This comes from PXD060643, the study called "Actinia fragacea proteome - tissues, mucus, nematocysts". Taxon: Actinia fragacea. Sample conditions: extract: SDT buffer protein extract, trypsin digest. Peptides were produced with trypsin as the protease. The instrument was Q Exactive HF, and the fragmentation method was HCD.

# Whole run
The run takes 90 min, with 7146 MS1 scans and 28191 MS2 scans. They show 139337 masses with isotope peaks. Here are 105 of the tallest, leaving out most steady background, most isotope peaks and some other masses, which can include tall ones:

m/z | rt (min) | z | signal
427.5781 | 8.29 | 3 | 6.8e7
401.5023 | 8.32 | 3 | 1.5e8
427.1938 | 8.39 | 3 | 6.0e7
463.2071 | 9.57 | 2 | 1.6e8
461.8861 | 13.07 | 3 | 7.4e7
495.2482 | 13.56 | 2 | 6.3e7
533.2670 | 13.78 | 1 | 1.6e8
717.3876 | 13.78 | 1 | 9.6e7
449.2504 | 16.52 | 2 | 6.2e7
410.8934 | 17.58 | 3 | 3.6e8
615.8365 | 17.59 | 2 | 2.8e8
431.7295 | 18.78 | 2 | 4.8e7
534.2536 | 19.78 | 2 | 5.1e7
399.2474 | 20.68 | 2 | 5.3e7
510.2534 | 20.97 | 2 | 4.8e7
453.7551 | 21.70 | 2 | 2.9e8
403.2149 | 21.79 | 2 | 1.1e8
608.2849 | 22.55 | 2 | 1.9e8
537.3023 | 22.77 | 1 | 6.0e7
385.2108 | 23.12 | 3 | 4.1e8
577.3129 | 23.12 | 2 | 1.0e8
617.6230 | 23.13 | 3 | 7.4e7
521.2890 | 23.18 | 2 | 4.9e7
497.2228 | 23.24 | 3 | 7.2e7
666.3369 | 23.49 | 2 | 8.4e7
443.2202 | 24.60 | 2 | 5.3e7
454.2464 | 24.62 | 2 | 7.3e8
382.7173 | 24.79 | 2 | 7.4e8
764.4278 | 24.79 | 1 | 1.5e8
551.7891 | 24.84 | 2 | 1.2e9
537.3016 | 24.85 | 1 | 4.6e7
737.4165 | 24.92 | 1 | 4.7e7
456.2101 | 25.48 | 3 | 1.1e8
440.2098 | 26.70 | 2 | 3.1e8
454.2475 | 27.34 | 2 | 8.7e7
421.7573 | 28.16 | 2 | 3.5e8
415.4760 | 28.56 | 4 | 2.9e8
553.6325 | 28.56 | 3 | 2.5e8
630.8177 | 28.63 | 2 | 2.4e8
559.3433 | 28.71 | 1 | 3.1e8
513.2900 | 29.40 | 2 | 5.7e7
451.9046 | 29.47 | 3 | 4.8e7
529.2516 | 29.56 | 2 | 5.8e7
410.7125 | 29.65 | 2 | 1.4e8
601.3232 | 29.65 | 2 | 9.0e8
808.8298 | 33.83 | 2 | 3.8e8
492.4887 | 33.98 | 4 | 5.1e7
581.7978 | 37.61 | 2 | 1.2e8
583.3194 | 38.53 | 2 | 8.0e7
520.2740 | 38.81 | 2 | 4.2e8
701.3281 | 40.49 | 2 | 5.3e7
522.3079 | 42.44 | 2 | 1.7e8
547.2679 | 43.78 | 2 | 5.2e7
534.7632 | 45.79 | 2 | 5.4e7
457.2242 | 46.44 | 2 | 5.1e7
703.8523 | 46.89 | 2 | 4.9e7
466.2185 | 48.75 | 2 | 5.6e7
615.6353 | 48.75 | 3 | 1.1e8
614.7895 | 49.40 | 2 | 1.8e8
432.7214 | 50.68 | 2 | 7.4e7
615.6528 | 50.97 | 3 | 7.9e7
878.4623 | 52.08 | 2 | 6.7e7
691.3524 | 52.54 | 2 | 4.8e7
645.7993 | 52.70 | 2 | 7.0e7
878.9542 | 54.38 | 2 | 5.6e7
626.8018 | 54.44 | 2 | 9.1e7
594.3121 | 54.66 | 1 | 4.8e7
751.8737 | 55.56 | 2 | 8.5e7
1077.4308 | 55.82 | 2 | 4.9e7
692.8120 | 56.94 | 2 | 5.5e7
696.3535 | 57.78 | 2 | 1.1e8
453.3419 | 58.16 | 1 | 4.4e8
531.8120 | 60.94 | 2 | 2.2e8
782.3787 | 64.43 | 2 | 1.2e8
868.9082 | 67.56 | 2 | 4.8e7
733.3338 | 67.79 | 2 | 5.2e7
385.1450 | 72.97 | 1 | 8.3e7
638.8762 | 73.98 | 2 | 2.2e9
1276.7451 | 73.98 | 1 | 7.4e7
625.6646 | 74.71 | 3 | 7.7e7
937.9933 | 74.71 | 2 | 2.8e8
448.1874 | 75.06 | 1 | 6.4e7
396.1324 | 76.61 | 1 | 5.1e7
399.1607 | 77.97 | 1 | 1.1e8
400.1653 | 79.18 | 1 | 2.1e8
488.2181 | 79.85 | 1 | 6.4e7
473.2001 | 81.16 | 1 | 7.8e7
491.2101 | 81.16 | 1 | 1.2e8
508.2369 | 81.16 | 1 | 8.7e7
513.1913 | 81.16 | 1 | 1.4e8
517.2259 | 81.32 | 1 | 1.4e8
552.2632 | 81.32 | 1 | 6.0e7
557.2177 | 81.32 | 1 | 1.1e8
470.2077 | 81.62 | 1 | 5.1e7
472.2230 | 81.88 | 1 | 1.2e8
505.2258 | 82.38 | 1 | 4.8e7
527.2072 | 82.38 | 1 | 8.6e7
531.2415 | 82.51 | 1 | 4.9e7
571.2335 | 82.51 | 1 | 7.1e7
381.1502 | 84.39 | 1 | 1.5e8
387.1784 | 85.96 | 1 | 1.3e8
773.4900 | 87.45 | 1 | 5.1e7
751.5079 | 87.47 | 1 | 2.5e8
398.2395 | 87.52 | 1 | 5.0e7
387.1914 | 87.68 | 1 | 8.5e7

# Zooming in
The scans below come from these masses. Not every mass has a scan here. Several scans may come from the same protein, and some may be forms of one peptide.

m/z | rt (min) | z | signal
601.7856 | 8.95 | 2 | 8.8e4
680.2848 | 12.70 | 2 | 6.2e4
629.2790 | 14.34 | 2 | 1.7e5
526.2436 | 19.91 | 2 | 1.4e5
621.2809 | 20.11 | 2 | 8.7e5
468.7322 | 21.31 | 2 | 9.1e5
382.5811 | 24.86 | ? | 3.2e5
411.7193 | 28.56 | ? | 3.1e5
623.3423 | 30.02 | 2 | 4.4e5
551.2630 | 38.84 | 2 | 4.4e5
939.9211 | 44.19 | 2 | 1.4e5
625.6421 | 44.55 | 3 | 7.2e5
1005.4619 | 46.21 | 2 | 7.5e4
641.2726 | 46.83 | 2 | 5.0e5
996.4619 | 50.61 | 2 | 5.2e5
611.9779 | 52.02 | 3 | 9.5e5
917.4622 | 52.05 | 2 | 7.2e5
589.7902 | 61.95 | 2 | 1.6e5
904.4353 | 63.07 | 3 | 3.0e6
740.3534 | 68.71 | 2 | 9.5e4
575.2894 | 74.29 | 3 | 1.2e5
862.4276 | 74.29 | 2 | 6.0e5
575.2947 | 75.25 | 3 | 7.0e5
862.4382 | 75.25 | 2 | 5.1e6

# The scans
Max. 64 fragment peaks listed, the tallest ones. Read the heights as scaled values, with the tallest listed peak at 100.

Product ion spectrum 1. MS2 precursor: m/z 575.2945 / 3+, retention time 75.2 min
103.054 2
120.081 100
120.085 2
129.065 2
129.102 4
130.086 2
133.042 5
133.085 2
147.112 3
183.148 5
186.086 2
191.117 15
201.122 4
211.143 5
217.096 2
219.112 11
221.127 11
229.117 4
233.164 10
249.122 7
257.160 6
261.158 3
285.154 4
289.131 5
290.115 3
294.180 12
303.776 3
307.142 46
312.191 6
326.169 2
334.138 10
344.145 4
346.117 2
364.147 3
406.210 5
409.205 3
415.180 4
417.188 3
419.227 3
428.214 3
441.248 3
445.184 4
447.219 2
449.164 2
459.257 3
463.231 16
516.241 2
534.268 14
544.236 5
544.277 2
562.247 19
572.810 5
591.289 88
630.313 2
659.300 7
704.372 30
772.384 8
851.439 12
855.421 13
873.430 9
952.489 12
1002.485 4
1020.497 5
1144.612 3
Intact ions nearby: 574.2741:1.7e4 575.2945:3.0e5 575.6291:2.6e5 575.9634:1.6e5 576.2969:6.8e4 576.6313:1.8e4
Annotated peaks: 120.081 (Imm-F), 129.065 (int. GA), 129.102 (y1-H2O), 130.086 (y1-NH3), 133.042 (Imm-C(cam)), 147.112 (y1), 183.148 (int. PL-CO), 186.086 (int. GAG), 191.117 (a2), 201.122 (int. DL-CO), 211.143 (int. PL), 219.112 (b2), 221.127 (int. TF-CO), 229.117 (int. DL), 233.164 (int. FI-CO), 249.122 (int. TF), 261.158 (int. FI), 285.154 (int. GAGV), 289.131 (y2-H2O), 290.115 (y2-NH3), 294.180 (int. PLT-H2O), 307.142 (y2), 312.191 (int. PLT), 326.169 (int. LN(deam)P), 334.138 (b3), 344.145 (int. DLN(deam)), 406.210 (y3), 415.180 (int. ADLN(deam)), 419.227 (a4), 447.219 (b4), 459.257 (int. PLTF), 463.231 (y4), 534.268 (y5), 544.236 (b5-H2O), 562.247 (b5), 572.810 (y11-H2O^2), 591.289 (y6), 659.300 (b6), 704.372 (y7), 772.384 (b7), 851.439 (y8), 855.421 (b8-H2O), 873.430 (b8), 952.489 (y9), 1002.485 (b9-H2O), 1020.497 (b9), 1144.612 (y11-H2O)
Proposed sequence: FADLN(deam)PLTFIGAGVC(cam)K
Estimated probability: 99%
Also possible: none in contention

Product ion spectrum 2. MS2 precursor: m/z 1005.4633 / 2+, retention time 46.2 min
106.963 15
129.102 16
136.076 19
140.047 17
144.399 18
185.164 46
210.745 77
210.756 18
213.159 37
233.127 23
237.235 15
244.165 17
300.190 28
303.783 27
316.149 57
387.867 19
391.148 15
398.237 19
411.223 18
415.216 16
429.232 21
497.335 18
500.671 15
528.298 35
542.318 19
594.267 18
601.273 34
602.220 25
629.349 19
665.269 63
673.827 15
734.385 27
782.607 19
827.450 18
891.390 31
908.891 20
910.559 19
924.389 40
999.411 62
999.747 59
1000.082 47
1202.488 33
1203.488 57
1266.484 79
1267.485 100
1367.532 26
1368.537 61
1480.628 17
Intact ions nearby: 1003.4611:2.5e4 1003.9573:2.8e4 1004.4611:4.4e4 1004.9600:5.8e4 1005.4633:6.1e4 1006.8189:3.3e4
Annotated peaks: 129.102 (y1-H2O), 185.164 (a2), 213.159 (b2), 300.190 (b3), 316.149 (int. SLD), 415.216 (int. VSLD), 429.232 (int. SLDI), 528.298 (b5), 601.273 (y5-CH4SO), 602.220 (int. PC(cam)SEQ), 665.269 (y5), 1202.488 (y10-CH4SO), 1203.488 (y10-CH4SO M+1), 1266.484 (y10), 1267.485 (y10 M+1), 1367.532 (y11), 1368.537 (y11 M+1), 1480.628 (y12)
Proposed sequence: LVSLDITPC(cam)SEQPC(cam)NM(ox)K as its M+2 isotope
Estimated probability: 75%
Also possible: LVSLDITPC(cam)SEQP(ox)C(cam)NMK as its M+2 isotope [15%]
The peaks do not settle the modification site.

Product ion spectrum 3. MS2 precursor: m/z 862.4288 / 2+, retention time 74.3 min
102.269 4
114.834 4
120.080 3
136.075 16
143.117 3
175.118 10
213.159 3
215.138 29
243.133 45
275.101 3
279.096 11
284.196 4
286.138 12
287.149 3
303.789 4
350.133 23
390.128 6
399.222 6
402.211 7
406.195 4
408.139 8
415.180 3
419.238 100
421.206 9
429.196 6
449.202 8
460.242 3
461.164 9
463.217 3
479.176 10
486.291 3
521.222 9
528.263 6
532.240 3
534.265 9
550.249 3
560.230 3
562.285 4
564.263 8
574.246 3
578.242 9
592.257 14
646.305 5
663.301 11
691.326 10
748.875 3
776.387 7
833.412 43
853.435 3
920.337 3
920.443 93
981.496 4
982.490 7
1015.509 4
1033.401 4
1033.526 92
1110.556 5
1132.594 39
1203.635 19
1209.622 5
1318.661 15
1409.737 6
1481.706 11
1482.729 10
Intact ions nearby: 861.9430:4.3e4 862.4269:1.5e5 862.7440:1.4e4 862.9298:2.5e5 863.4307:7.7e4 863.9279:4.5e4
Annotated peaks: 120.080 (Imm-F), 136.075 (Imm-Y), 175.118 (y1), 213.159 (int. VI), 215.138 (a2), 243.133 (b2), 279.096 (int. YD), 284.196 (int. AVI), 286.138 (int. DAV), 350.133 (int. YDA), 390.128 (int. EYD-H2O), 399.222 (int. DAVI), 402.211 (y3-NH3), 406.195 (b3), 408.139 (int. EYD), 415.180 (int. GIED), 419.238 (y3), 449.202 (int. YDAV), 479.176 (int. EYDA), 521.222 (b4), 534.265 (y4), 564.263 (a5), 574.246 (b5-H2O), 592.257 (b5), 663.301 (y5), 691.326 (b6), 776.387 (y6), 833.412 (y7), 920.443 (y8), 1015.509 (y9-H2O), 1033.526 (y9), 1132.594 (y10), 1203.635 (y11), 1318.661 (y12)
Proposed sequence: LEYDAVISGIEDPFR
Estimated probability: 99%
Also possible: none in contention

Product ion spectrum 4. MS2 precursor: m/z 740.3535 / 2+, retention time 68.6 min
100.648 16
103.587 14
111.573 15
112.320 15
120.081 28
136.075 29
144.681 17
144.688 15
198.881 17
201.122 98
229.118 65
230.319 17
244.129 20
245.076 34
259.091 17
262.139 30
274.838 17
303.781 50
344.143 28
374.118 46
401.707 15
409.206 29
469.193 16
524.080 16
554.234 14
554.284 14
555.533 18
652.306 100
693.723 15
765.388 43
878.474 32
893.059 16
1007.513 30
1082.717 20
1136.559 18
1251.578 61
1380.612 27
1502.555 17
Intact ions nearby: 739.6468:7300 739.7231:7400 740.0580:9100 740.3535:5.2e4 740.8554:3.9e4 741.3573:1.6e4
Annotated peaks: 120.081 (Imm-F), 201.122 (a2), 229.118 (b2), 244.129 (y2-H2O), 245.076 (int. ED), 259.091 (int. EE), 262.139 (y2), 344.143 (b3), 374.118 (int. EDE), 409.206 (y3), 652.306 (y5), 765.388 (y6), 878.474 (y7), 1007.513 (y8), 1136.559 (y9), 1251.578 (y10), 1380.612 (y11)
Proposed sequence: VEDEELIGWFDK
Estimated probability: 99%
Also possible: none in contention

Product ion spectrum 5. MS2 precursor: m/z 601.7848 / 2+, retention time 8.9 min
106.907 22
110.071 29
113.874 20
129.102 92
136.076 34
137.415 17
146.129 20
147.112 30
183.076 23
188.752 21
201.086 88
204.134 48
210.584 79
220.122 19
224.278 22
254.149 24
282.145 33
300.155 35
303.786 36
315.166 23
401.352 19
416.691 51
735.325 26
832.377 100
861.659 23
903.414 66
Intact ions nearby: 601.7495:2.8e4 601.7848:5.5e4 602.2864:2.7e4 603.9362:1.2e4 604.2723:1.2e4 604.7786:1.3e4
Annotated peaks: 129.102 (y1-H2O), 147.112 (y1), 183.076 (b2-H2O), 201.086 (b2), 204.134 (y2), 282.145 (b3-H2O), 300.155 (b3), 416.691 (y8^2), 735.325 (y7), 832.377 (y8), 903.414 (y9)
Proposed sequence: EAVAPNDSQSGK
Estimated probability: 98%
Also possible: none in contention

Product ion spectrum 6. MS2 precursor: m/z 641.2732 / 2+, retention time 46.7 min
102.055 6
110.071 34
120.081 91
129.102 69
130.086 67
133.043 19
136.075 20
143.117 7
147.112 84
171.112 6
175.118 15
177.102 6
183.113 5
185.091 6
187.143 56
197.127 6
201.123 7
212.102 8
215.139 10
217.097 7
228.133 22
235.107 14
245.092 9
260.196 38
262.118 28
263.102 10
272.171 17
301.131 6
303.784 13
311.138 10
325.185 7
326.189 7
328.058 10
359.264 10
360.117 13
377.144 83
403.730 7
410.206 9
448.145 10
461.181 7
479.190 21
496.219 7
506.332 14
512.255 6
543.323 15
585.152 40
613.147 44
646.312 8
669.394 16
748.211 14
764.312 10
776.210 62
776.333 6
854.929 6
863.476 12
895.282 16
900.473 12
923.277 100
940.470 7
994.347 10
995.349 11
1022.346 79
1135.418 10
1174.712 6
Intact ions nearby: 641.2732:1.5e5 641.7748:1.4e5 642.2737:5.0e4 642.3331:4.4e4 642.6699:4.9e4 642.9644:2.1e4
Annotated peaks: 110.071 (Imm-H), 120.081 (Imm-F), 129.102 (y1-H2O), 130.086 (y1-NH3), 133.043 (Imm-C(cam)), 136.075 (Imm-Y), 147.112 (y1), 260.196 (y2), 301.131 (int. HY), 311.138 (int. YF), 359.264 (y3), 403.730 (y6^2), 410.206 (int. YFV), 506.332 (y4), 512.255 (y8^2), 585.152 (a5), 613.147 (b5), 669.394 (y5), 748.211 (a6), 776.210 (b6), 863.476 (y7), 895.282 (a7), 923.277 (b7), 994.347 (a8), 995.349 (a8 M+1), 1022.346 (b8)
Proposed sequence: C(pyrocam)DC(cam)GHYFVIK
Estimated probability: 75%
Also possible: other [25%]

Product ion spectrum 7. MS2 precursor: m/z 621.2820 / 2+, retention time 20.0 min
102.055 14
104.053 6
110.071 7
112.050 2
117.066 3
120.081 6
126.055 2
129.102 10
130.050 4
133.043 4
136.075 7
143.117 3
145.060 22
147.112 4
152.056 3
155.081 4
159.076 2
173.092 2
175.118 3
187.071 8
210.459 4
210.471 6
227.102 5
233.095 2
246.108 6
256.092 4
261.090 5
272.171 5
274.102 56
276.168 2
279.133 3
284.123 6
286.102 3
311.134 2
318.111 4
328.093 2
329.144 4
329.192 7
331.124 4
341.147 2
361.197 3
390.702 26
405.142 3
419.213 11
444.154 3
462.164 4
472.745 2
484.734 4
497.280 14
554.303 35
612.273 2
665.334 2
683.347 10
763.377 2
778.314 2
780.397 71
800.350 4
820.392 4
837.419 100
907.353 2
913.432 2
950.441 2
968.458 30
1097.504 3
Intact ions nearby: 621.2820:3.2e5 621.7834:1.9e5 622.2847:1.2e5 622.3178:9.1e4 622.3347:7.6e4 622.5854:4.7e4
Annotated peaks: 102.055 (Imm-E), 104.053 (Imm-M), 117.066 (a2), 145.060 (b2), 155.081 (int. GP), 159.076 (int. GE-CO), 175.118 (y1), 187.071 (int. GE), 227.102 (int. PE), 233.095 (int. EM-CO), 246.108 (a3), 256.092 (b3-H2O), 261.090 (int. EM), 272.171 (y2), 274.102 (b3), 284.123 (int. GPE), 318.111 (int. GEM), 329.192 (y3), 341.147 (int. GPEG), 390.702 (y8^2), 405.142 (b4), 419.213 (y9^2), 444.154 (b5-H2O), 462.164 (b5), 484.734 (y10^2), 497.280 (y5), 554.303 (y6), 612.273 (prec-H2O^2), 665.334 (y7-H2O), 683.347 (y7), 763.377 (y8-NH3), 780.397 (y8), 820.392 (y9-NH3), 837.419 (y9), 950.441 (y10-H2O), 968.458 (y10), 1097.504 (y11)
Proposed sequence: SGEMGPEGPAGPR
Estimated probability: 99%
Also possible: none in contention

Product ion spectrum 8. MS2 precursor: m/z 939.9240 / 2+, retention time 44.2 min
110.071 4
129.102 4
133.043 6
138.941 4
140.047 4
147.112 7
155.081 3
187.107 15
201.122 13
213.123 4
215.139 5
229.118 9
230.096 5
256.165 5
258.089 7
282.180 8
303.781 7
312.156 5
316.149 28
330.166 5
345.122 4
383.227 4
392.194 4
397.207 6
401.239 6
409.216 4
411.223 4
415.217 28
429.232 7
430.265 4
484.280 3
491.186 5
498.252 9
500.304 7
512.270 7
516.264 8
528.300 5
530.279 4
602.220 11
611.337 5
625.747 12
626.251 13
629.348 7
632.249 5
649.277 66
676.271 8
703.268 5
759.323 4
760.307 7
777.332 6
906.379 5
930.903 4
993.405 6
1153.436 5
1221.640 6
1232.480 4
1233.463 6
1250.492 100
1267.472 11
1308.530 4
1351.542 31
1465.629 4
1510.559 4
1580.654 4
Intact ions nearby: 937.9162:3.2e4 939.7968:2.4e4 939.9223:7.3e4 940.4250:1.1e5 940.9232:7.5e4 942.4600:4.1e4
Annotated peaks: 129.102 (y1-H2O), 133.043 (Imm-C(cam)), 147.112 (y1), 187.107 (b2), 201.122 (int. SL), 215.139 (int. IT), 229.118 (int. LD), 230.096 (int. PC(cam)-CO), 258.089 (int. PC(cam)), 282.180 (b3-H2O), 312.156 (int. DIT-H2O), 316.149 (int. SLD), 330.166 (int. DIT), 345.122 (int. PC(cam)S), 392.194 (y3), 397.207 (b4-H2O), 415.217 (b4), 429.232 (int. SLDI), 500.304 (a5), 528.300 (b5), 602.220 (int. PC(cam)SEQ), 611.337 (b6-H2O), 625.747 (y10^2), 626.251 (y10^2 M+1), 629.348 (b6), 632.249 (y5-NH3), 649.277 (y5), 676.271 (y11^2), 760.307 (y6-NH3), 777.332 (y6), 906.379 (y7), 930.903 (prec-H2O^2), 993.405 (y8), 1153.436 (y9), 1232.480 (y10-H2O), 1233.463 (y10-NH3), 1250.492 (y10), 1351.542 (y11)
Proposed sequence: VSLDITPC(cam)SEQPC(cam)NMK
Estimated probability: 99%
Also possible: none in contention

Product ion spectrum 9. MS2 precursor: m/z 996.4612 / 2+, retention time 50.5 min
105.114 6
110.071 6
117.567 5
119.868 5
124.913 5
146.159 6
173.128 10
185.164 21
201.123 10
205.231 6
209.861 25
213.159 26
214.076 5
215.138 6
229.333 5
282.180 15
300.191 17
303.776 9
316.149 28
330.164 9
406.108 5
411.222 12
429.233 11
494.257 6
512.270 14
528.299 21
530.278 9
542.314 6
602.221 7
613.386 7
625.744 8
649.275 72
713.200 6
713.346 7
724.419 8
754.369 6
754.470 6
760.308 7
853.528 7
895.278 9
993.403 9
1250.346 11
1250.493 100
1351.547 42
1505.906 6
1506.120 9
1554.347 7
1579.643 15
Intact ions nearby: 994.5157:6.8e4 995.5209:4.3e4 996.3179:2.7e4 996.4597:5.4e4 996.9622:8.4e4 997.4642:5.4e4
Compared with scan 8, this peptide measures about 113.07 Da heavier. Recurring here: scan 8's y5, y8, y10, y10^2 and y11. Moved by the same mass: that scan's b4 to 528.299 (b5 here).
Annotated peaks: 173.128 (int. SL-CO), 185.164 (a2), 201.123 (int. SL), 213.159 (b2), 215.138 (int. IT), 282.180 (b3-H2O), 300.191 (b3), 316.149 (int. SLD), 330.164 (int. DIT), 429.233 (int. SLDI), 528.299 (b5), 602.221 (int. PC(cam)SEQ), 625.744 (y10^2), 649.275 (y5), 724.419 (b7-H2O), 760.308 (y6-NH3), 993.403 (y8), 1250.493 (y10), 1351.547 (y11), 1579.643 (y13)
Proposed sequence: LVSLDITPC(cam)SEQPC(cam)NMK
Estimated probability: 99%
Also possible: none in contention

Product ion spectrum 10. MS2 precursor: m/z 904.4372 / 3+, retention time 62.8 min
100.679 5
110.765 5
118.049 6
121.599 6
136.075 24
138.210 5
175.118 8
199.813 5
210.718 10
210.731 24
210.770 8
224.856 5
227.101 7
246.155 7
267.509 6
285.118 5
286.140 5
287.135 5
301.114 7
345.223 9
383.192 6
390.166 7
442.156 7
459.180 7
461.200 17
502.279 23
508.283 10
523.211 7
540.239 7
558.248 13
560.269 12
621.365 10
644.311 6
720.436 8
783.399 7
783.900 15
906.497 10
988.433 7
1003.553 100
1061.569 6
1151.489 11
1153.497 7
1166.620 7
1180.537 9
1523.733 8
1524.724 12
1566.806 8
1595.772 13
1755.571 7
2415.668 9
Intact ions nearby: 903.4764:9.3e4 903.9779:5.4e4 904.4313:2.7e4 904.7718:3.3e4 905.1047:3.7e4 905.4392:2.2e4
Annotated peaks: -
Proposed sequence: unidentified

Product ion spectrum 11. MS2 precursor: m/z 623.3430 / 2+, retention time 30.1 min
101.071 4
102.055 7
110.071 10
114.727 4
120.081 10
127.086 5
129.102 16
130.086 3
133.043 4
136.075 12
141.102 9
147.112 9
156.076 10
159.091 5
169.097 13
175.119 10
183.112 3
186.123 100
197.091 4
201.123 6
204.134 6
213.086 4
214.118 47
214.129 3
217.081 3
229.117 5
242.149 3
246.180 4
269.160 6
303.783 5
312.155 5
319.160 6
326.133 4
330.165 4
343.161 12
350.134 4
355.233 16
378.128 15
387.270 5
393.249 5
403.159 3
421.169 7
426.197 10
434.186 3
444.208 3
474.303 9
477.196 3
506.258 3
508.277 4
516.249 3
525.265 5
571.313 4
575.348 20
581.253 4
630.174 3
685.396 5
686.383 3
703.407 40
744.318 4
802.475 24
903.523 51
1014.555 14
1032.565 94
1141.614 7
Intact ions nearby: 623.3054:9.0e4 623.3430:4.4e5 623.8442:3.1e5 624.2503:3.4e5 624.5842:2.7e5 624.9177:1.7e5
Annotated peaks: 101.071 (Imm-Q), 102.055 (Imm-E), 175.119 (y1), 183.112 (int. TV-H2O), 186.123 (a2), 197.091 (b2-NH3), 201.123 (int. TV), 214.118 (b2), 229.117 (int. VE), 312.155 (int. VET-H2O), 326.133 (b3-NH3), 330.165 (int. VET), 343.161 (b3), 387.270 (y3), 426.197 (b4-H2O), 444.208 (b4), 474.303 (y4), 508.277 (y9-NH3^2), 525.265 (b5-H2O), 575.348 (y5), 685.396 (y6-H2O), 686.383 (y6-NH3), 703.407 (y6), 802.475 (y7), 903.523 (y8), 1014.555 (y9-H2O), 1032.565 (y9)
Proposed sequence: NVETVQTSIVR
Estimated probability: 99%
Also possible: none in contention

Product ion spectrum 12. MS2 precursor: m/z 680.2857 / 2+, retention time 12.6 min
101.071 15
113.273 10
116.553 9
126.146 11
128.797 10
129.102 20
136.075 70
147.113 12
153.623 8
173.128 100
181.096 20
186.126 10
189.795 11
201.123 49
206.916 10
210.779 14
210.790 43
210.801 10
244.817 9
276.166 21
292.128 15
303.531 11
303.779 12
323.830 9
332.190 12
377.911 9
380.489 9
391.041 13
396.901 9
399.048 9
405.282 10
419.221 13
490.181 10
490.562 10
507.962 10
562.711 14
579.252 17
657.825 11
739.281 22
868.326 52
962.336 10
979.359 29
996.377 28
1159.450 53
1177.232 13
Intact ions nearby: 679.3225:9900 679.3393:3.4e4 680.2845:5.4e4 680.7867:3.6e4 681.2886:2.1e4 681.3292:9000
Annotated peaks: 101.071 (Imm-Q), 129.102 (y1-H2O), 136.075 (Imm-Y), 147.113 (y1), 173.128 (a2), 201.123 (b2), 292.128 (int. YQ), 332.190 (y3), 419.221 (y4), 490.181 (y8-NH3^2), 579.252 (y5), 739.281 (y6), 868.326 (y7), 979.359 (y8-NH3), 996.377 (y8), 1159.450 (y9)
Proposed sequence: TVYQEC(cam)C(cam)SGQK
Estimated probability: 99%
Also possible: none in contention

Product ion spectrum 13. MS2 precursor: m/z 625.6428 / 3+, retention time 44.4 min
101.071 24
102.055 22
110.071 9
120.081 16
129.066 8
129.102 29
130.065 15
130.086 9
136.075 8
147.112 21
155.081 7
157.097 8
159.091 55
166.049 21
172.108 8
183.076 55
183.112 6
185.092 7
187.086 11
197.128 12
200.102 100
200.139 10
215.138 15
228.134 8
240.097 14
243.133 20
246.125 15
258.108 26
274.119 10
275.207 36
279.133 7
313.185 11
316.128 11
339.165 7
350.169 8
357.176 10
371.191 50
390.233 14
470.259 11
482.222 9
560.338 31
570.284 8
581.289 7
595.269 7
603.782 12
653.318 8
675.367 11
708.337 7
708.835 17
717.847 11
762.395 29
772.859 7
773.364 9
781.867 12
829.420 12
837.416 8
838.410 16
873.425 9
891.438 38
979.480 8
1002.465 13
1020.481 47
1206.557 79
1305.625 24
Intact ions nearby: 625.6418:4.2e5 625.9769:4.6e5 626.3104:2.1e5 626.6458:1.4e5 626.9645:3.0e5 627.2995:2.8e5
Annotated peaks: 101.071 (Imm-Q), 102.055 (Imm-E), 129.102 (y1-H2O), 130.086 (y1-NH3), 147.112 (y1), 159.091 (Imm-W), 172.108 (a2), 183.076 (b2-NH3), 200.102 (b2), 200.139 (int. QV-CO), 215.138 (int. LE-CO), 228.134 (int. QV), 240.097 (int. EQ-H2O), 243.133 (int. LE), 258.108 (int. EQ), 275.207 (y2), 313.185 (b3), 316.128 (int. WE), 339.165 (int. EQV-H2O), 357.176 (int. EQV), 371.191 (int. QLE), 390.233 (y3), 470.259 (int. LEQV), 560.338 (y5), 570.284 (b5), 595.269 (y10-NH3^2), 603.782 (y10^2), 653.318 (y11^2), 675.367 (y6), 708.337 (y12-H2O^2), 708.835 (y12-NH3^2), 762.395 (y7), 772.859 (y13-H2O^2), 773.364 (y13-H2O^2 M+1), 781.867 (y13^2), 837.416 (b7-H2O), 838.410 (y14^2), 873.425 (y8-H2O), 891.438 (y8), 1002.465 (y9-H2O), 1020.481 (y9), 1206.557 (y10), 1305.625 (y11)
Proposed sequence: AQLEQVWEESDGLDKK
Estimated probability: 99%
Also possible: none in contention

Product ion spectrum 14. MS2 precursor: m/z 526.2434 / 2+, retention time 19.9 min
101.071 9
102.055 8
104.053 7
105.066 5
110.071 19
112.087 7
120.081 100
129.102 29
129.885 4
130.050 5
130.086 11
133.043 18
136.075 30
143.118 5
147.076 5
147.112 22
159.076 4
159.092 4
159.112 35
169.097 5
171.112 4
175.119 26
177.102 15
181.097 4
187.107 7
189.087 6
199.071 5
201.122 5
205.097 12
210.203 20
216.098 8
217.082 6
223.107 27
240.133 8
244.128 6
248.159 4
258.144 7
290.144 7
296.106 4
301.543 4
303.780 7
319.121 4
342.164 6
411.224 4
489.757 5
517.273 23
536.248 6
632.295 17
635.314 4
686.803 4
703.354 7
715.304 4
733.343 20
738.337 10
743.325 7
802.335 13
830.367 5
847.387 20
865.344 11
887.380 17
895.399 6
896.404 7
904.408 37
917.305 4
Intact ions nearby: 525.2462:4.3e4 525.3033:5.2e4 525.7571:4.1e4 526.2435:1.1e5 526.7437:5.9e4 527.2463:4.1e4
Annotated peaks: 112.087 (Imm-R-NH3), 120.081 (Imm-F), 175.119 (y1), 177.102 (a2), 205.097 (b2), 290.144 (y2), 517.273 (y4), 632.295 (y5), 733.343 (y6), 830.367 (y7-NH3), 847.387 (y7), 887.380 (y8-NH3), 904.408 (y8)
Proposed sequence: FGNTDNLDR
Estimated probability: 99%
Also possible: none in contention

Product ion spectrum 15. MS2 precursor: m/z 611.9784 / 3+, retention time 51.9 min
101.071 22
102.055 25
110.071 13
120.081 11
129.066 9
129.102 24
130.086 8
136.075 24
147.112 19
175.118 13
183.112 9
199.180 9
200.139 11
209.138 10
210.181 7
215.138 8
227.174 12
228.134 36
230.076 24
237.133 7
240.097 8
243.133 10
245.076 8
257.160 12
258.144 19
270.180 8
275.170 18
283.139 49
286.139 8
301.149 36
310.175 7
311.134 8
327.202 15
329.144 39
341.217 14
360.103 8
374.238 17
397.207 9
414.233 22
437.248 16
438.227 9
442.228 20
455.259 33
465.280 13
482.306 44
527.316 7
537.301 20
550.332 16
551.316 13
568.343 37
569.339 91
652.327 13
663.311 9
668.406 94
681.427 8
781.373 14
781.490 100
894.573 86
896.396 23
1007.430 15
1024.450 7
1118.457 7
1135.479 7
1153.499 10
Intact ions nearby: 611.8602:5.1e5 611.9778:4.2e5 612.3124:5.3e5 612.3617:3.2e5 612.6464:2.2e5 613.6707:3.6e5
Annotated peaks: 101.071 (a1), 102.055 (Imm-E), 129.102 (y1-H2O), 130.086 (y1-NH3), 136.075 (Imm-Y), 147.112 (y1), 200.139 (a2), 228.134 (b2), 257.160 (y2-H2O), 258.144 (y2-NH3), 275.170 (y2), 310.175 (b3-NH3), 327.202 (b3), 341.217 (int. VQI), 360.103 (int. DED), 374.238 (y3), 437.248 (b4-H2O), 455.259 (b4), 537.301 (y4), 550.332 (b5-H2O), 551.316 (b5-NH3), 568.343 (b5), 652.327 (y5), 681.427 (b6), 781.373 (y6), 896.396 (y7), 1007.430 (y8-NH3), 1024.450 (y8), 1135.479 (y9-H2O), 1153.499 (y9)
Proposed sequence: QVVQILEQDEDYVQK
Estimated probability: 99%
Also possible: none in contention

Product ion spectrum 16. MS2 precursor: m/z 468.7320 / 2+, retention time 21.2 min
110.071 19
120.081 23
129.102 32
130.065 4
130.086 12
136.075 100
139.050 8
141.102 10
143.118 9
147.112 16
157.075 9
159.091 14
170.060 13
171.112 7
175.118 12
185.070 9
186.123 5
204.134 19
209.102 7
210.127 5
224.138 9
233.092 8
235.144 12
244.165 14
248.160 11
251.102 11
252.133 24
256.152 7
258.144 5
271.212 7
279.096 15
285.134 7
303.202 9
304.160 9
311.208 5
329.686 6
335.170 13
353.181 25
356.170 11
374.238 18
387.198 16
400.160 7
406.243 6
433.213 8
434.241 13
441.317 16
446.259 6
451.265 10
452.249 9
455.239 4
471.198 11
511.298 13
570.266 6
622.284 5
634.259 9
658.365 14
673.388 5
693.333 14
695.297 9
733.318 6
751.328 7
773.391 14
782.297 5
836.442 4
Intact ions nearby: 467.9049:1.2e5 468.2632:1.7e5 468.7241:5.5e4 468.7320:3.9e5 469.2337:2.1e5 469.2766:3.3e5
Annotated peaks: 110.071 (Imm-H), 120.081 (Imm-F), 129.102 (y1-H2O), 130.086 (y1-NH3), 136.075 (Imm-Y), 143.118 (int. AV-CO), 147.112 (y1), 171.112 (int. AV), 186.123 (y2-H2O), 204.134 (y2), 209.102 (int. HA), 251.102 (a2), 256.152 (y5^2), 279.096 (b2), 285.134 (int. FH), 303.202 (y3), 329.686 (y6^2), 356.170 (int. FHA), 374.238 (y4), 387.198 (y7^2), 400.160 (int. DFH), 455.239 (int. FHAV), 471.198 (int. DFHA), 511.298 (y5), 634.259 (b5), 658.365 (y6), 773.391 (y7)
Proposed sequence: YDFHAVGK
Estimated probability: 99%
Also possible: none in contention

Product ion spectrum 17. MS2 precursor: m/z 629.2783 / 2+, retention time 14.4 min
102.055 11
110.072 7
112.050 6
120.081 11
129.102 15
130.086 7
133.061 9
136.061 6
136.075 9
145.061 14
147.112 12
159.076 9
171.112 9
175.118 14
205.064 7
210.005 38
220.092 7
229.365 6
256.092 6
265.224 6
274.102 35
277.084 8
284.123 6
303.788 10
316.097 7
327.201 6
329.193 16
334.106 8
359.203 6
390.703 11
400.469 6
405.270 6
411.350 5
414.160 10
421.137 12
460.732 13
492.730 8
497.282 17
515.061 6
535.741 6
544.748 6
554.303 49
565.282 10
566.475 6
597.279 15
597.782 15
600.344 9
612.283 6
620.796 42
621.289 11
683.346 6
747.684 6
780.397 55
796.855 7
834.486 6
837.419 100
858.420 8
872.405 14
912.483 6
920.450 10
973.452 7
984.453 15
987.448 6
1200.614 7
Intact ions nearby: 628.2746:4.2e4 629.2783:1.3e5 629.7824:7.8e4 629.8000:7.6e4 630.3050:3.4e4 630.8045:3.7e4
Relative to scan 7, the neutral mass is about 15.99 Da heavier. Recurring here: that scan's y1, y3, y5, y6, y7, y8, y8^2 and y9. Moved by the same mass, divided by the ion's charge: that scan's b4 to 421.137, y10 to 984.453, y10^2 to 492.730.
Annotated peaks: 102.055 (Imm-E), 145.061 (b2), 175.118 (y1), 205.064 (int. M(ox)G), 256.092 (b3-H2O), 274.102 (b3), 277.084 (int. EM(ox)), 284.123 (int. GPE), 316.097 (int. GEM(ox)-H2O), 329.193 (y3), 334.106 (int. GEM(ox)), 390.703 (y8^2), 414.160 (b5-CH4SO), 421.137 (b4), 460.732 (y10-CH4SO^2), 492.730 (y10^2), 497.282 (y5), 554.303 (y6), 597.279 (prec-CH4SO^2), 597.782 (prec-CH4SO^2 M+1), 683.346 (y7), 780.397 (y8), 837.419 (y9), 920.450 (y10-CH4SO), 984.453 (y10)
Proposed sequence: SGEM(ox)GPEGPAGPR
Estimated probability: 99%
Also possible: none in contention

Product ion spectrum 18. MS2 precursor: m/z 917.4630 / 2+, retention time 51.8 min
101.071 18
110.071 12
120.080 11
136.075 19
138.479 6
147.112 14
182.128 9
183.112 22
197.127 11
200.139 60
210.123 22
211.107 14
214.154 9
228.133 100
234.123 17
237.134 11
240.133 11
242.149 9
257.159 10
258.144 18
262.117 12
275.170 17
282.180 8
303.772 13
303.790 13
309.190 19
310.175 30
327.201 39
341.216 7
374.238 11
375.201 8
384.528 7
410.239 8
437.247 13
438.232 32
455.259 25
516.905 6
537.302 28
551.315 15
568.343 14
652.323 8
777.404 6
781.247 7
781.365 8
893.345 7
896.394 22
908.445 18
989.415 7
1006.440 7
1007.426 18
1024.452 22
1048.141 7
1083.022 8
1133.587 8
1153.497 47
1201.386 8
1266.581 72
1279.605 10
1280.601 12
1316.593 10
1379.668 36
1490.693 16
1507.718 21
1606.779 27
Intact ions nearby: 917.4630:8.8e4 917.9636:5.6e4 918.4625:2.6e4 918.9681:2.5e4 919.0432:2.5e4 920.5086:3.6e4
The same neutral mass as scan 15, in a different charge state and at about the same time. Recurring here: that scan's y2, y3, y4, y5, y6, y7, y8 and y9.
Annotated peaks: 101.071 (a1), 136.075 (Imm-Y), 147.112 (y1), 200.139 (a2), 210.123 (b2-H2O), 211.107 (b2-NH3), 214.154 (int. QI-CO), 228.133 (b2), 242.149 (int. QI), 257.159 (y2-H2O), 258.144 (y2-NH3), 275.170 (y2), 309.190 (b3-H2O), 310.175 (b3-NH3), 327.201 (b3), 341.216 (int. VQI), 374.238 (y3), 437.247 (b4-H2O), 438.232 (b4-NH3), 455.259 (b4), 537.302 (y4), 551.315 (b5-NH3), 568.343 (b5), 652.323 (y5), 781.365 (y6), 896.394 (y7), 1006.440 (y8-H2O), 1007.426 (y8-NH3), 1024.452 (y8), 1153.497 (y9), 1266.581 (y10), 1279.605 (b11-H2O), 1280.601 (b11-NH3), 1379.668 (y11), 1490.693 (y12-NH3), 1507.718 (y12), 1606.779 (y13)
Proposed sequence: QVVQILEQDEDYVQK
Estimated probability: 99%
Also possible: none in contention

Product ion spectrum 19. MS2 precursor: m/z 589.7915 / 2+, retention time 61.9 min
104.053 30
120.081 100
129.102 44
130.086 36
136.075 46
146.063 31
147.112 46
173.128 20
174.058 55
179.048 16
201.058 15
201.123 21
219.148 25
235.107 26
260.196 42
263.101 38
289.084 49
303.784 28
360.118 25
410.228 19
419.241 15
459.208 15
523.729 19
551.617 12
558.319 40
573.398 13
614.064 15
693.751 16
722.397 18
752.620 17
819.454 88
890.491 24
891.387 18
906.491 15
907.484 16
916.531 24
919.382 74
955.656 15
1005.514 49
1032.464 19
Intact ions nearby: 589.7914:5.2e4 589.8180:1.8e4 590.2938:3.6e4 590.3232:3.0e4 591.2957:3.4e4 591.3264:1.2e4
Annotated peaks: 104.053 (Imm-M), 129.102 (y1-H2O), 130.086 (y1-NH3), 146.063 (a1), 147.112 (y1), 174.058 (b1), 260.196 (y2), 289.084 (b2), 459.208 (int. DLET), 890.491 (y7), 891.387 (a7), 919.382 (b7), 1005.514 (y8), 1032.464 (b8)
Proposed sequence: (ac)-MDLETTWLK
Estimated probability: 45%
Also possible: other [55%]

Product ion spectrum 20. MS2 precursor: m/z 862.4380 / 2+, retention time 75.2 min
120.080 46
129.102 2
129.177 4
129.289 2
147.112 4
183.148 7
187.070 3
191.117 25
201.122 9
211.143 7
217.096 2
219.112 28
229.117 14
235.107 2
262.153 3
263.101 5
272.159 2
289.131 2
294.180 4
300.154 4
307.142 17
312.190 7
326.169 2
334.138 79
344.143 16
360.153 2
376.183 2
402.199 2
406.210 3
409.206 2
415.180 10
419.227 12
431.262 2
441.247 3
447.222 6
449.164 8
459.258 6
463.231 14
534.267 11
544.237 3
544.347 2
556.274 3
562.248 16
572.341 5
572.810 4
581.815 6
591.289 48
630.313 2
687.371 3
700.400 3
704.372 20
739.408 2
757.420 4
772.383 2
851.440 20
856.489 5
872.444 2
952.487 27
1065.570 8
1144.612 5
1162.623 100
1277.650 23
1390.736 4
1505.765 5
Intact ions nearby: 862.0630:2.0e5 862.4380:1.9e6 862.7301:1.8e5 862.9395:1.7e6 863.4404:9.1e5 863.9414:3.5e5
Same neutral mass as scan 1, at another charge and at about the same time. Shared peaks include scan 1's y2, y3, y4, y5, y6, y7, y8 and y9.
Annotated peaks: 120.080 (Imm-F), 129.102 (y1-H2O), 147.112 (y1), 183.148 (int. PL-CO), 187.070 (int. AD), 191.117 (a2), 201.122 (int. DL-CO), 211.143 (int. PL), 219.112 (b2), 229.117 (int. DL), 289.131 (y2-H2O), 294.180 (int. PLT-H2O), 300.154 (int. ADL), 307.142 (y2), 312.190 (int. PLT), 326.169 (int. LN(deam)P), 334.138 (b3), 344.143 (int. DLN(deam)), 406.210 (y3), 415.180 (int. ADLN(deam)), 419.227 (a4), 447.222 (b4), 459.258 (int. PLTF), 463.231 (y4), 534.267 (y5), 544.237 (b5-H2O), 562.248 (b5), 572.341 (int. PLTFI), 572.810 (y11-H2O^2), 581.815 (y11^2), 591.289 (y6), 704.372 (y7), 772.383 (b7), 851.440 (y8), 952.487 (y9), 1065.570 (y10), 1144.612 (y11-H2O), 1162.623 (y11), 1277.650 (y12), 1390.736 (y13), 1505.765 (y14)
Proposed sequence: FADLN(deam)PLTFIGAGVC(cam)K
Estimated probability: 99%
Also possible: none in contention

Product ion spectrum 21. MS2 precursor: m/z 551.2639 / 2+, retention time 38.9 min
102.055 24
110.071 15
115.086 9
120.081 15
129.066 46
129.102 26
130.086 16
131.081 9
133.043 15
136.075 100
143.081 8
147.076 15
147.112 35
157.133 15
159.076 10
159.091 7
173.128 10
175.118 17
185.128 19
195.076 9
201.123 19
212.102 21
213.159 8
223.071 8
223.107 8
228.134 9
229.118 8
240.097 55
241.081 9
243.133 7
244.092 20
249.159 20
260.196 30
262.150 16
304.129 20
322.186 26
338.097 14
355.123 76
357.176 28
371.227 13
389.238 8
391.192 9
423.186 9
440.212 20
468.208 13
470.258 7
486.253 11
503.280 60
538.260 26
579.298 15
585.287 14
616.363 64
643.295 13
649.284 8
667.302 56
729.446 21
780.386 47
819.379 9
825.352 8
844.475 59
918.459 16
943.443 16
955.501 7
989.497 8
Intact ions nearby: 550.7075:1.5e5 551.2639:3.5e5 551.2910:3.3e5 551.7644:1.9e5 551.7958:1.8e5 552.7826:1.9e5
Annotated peaks: 102.055 (Imm-E), 120.081 (Imm-F), 131.081 (a2), 136.075 (Imm-Y), 159.076 (b2), 175.118 (y1), 262.150 (y2), 304.129 (b3-H2O), 391.192 (y3), 538.260 (y4), 667.302 (y5), 780.386 (y6), 943.443 (y7)
Proposed sequence: ASYLEFESR
Estimated probability: 99%
Also possible: none in contention

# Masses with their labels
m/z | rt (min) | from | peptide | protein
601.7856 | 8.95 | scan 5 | EAVAPNDSQSGK | Ankyrin repeat domain-containing protein 36B-like (A0A6P8IFX8)
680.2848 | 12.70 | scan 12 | TVYQEC(cam)C(cam)SGQK | Fibulin-1-like (A0A6P8HD15)
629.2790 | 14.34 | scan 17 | SGEM(ox)GPEGPAGPR | Collagen alpha-1(I) chain-like (A0A6P8I0K1)
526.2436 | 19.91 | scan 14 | FGNTDNLDR | Transforming acidic coiled-coil-containing protein 3-like (A0A6P8HD01)
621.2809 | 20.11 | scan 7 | SGEMGPEGPAGPR | Collagen alpha-1(I) chain-like (A0A6P8I0K1)
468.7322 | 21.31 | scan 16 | YDFHAVGK | DBH-like monooxygenase protein 2 homolog (A0A6P8HF57)
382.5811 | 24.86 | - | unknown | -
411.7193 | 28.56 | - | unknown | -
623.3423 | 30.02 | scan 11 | NVETVQTSIVR | Ankyrin repeat domain-containing protein 36B-like (A0A6P8IFX8)
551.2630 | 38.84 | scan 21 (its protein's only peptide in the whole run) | ASYLEFESR | Coiled-coil domain-containing protein 124-like (A0A6P8J1B4) (rests on one peptide)
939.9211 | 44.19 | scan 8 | VSLDITPC(cam)SEQPC(cam)NMK | NPC intracellular cholesterol transporter 2-like (A0A6P8IYL3)
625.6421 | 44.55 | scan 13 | AQLEQVWEESDGLDKK | Nucleobindin-2-like (A0A6P8IEY0)
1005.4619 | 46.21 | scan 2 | LVSLDITPC(cam)SEQPC(cam)NM(ox)K as its M+2 isotope (site uncertain) | NPC intracellular cholesterol transporter 2-like (A0A6P8IYL3)
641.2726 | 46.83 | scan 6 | C(pyrocam)DC(cam)GHYFVIK (uncertain) | Cytochrome c oxidase subunit 5B, mitochondrial-like (A0A6P8HW62), if the peptide is right
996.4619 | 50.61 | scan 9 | LVSLDITPC(cam)SEQPC(cam)NMK | NPC intracellular cholesterol transporter 2-like (A0A6P8IYL3)
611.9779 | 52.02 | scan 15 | QVVQILEQDEDYVQK | Nucleobindin-2-like (A0A6P8IEY0)
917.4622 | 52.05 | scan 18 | QVVQILEQDEDYVQK | Nucleobindin-2-like (A0A6P8IEY0)
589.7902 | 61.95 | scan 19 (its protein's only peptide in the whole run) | (ac)-MDLETTWLK (only a guess) | RING finger protein 145-like (A0A6P8ILQ6), if the peptide is right (rests on one peptide)
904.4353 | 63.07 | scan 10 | unknown | -
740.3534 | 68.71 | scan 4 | VEDEELIGWFDK | Neural cell adhesion molecule 2-like isoform X1 (A0A6P8IN98)
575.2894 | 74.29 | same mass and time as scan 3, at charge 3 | LEYDAVISGIEDPFR | Cytochrome c oxidase subunit 5B, mitochondrial-like (A0A6P8HW62)
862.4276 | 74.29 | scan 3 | LEYDAVISGIEDPFR | Cytochrome c oxidase subunit 5B, mitochondrial-like (A0A6P8HW62)
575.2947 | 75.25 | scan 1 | FADLN(deam)PLTFIGAGVC(cam)K | Uncharacterized protein LOC116295620 isoform X3 (A0A6P8HSK9)
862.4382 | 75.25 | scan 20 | FADLN(deam)PLTFIGAGVC(cam)K | Uncharacterized protein LOC116295620 isoform X3 (A0A6P8HSK9)

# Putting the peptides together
- Scans 2, 8 and 9: 2 peptides of NPC intracellular cholesterol transporter 2-like (LOC116305190, A0A6P8IYL3, Actinia tenebrosa). These scans cover residues 38-54 of its 152 residues.
- Scans 5 and 11: 2 peptides of Ankyrin repeat domain-containing protein 36B-like (LOC116300812, A0A6P8IFX8, Actinia tenebrosa). These scans cover residues 362-372 and 670-681 of its 925 residues.
- Scans 13, 15 and 18: 2 peptides of Nucleobindin-2-like (LOC116300255, A0A6P8IEY0, Actinia tenebrosa). These scans cover residues 48-62 and 212-227 of its 373 residues.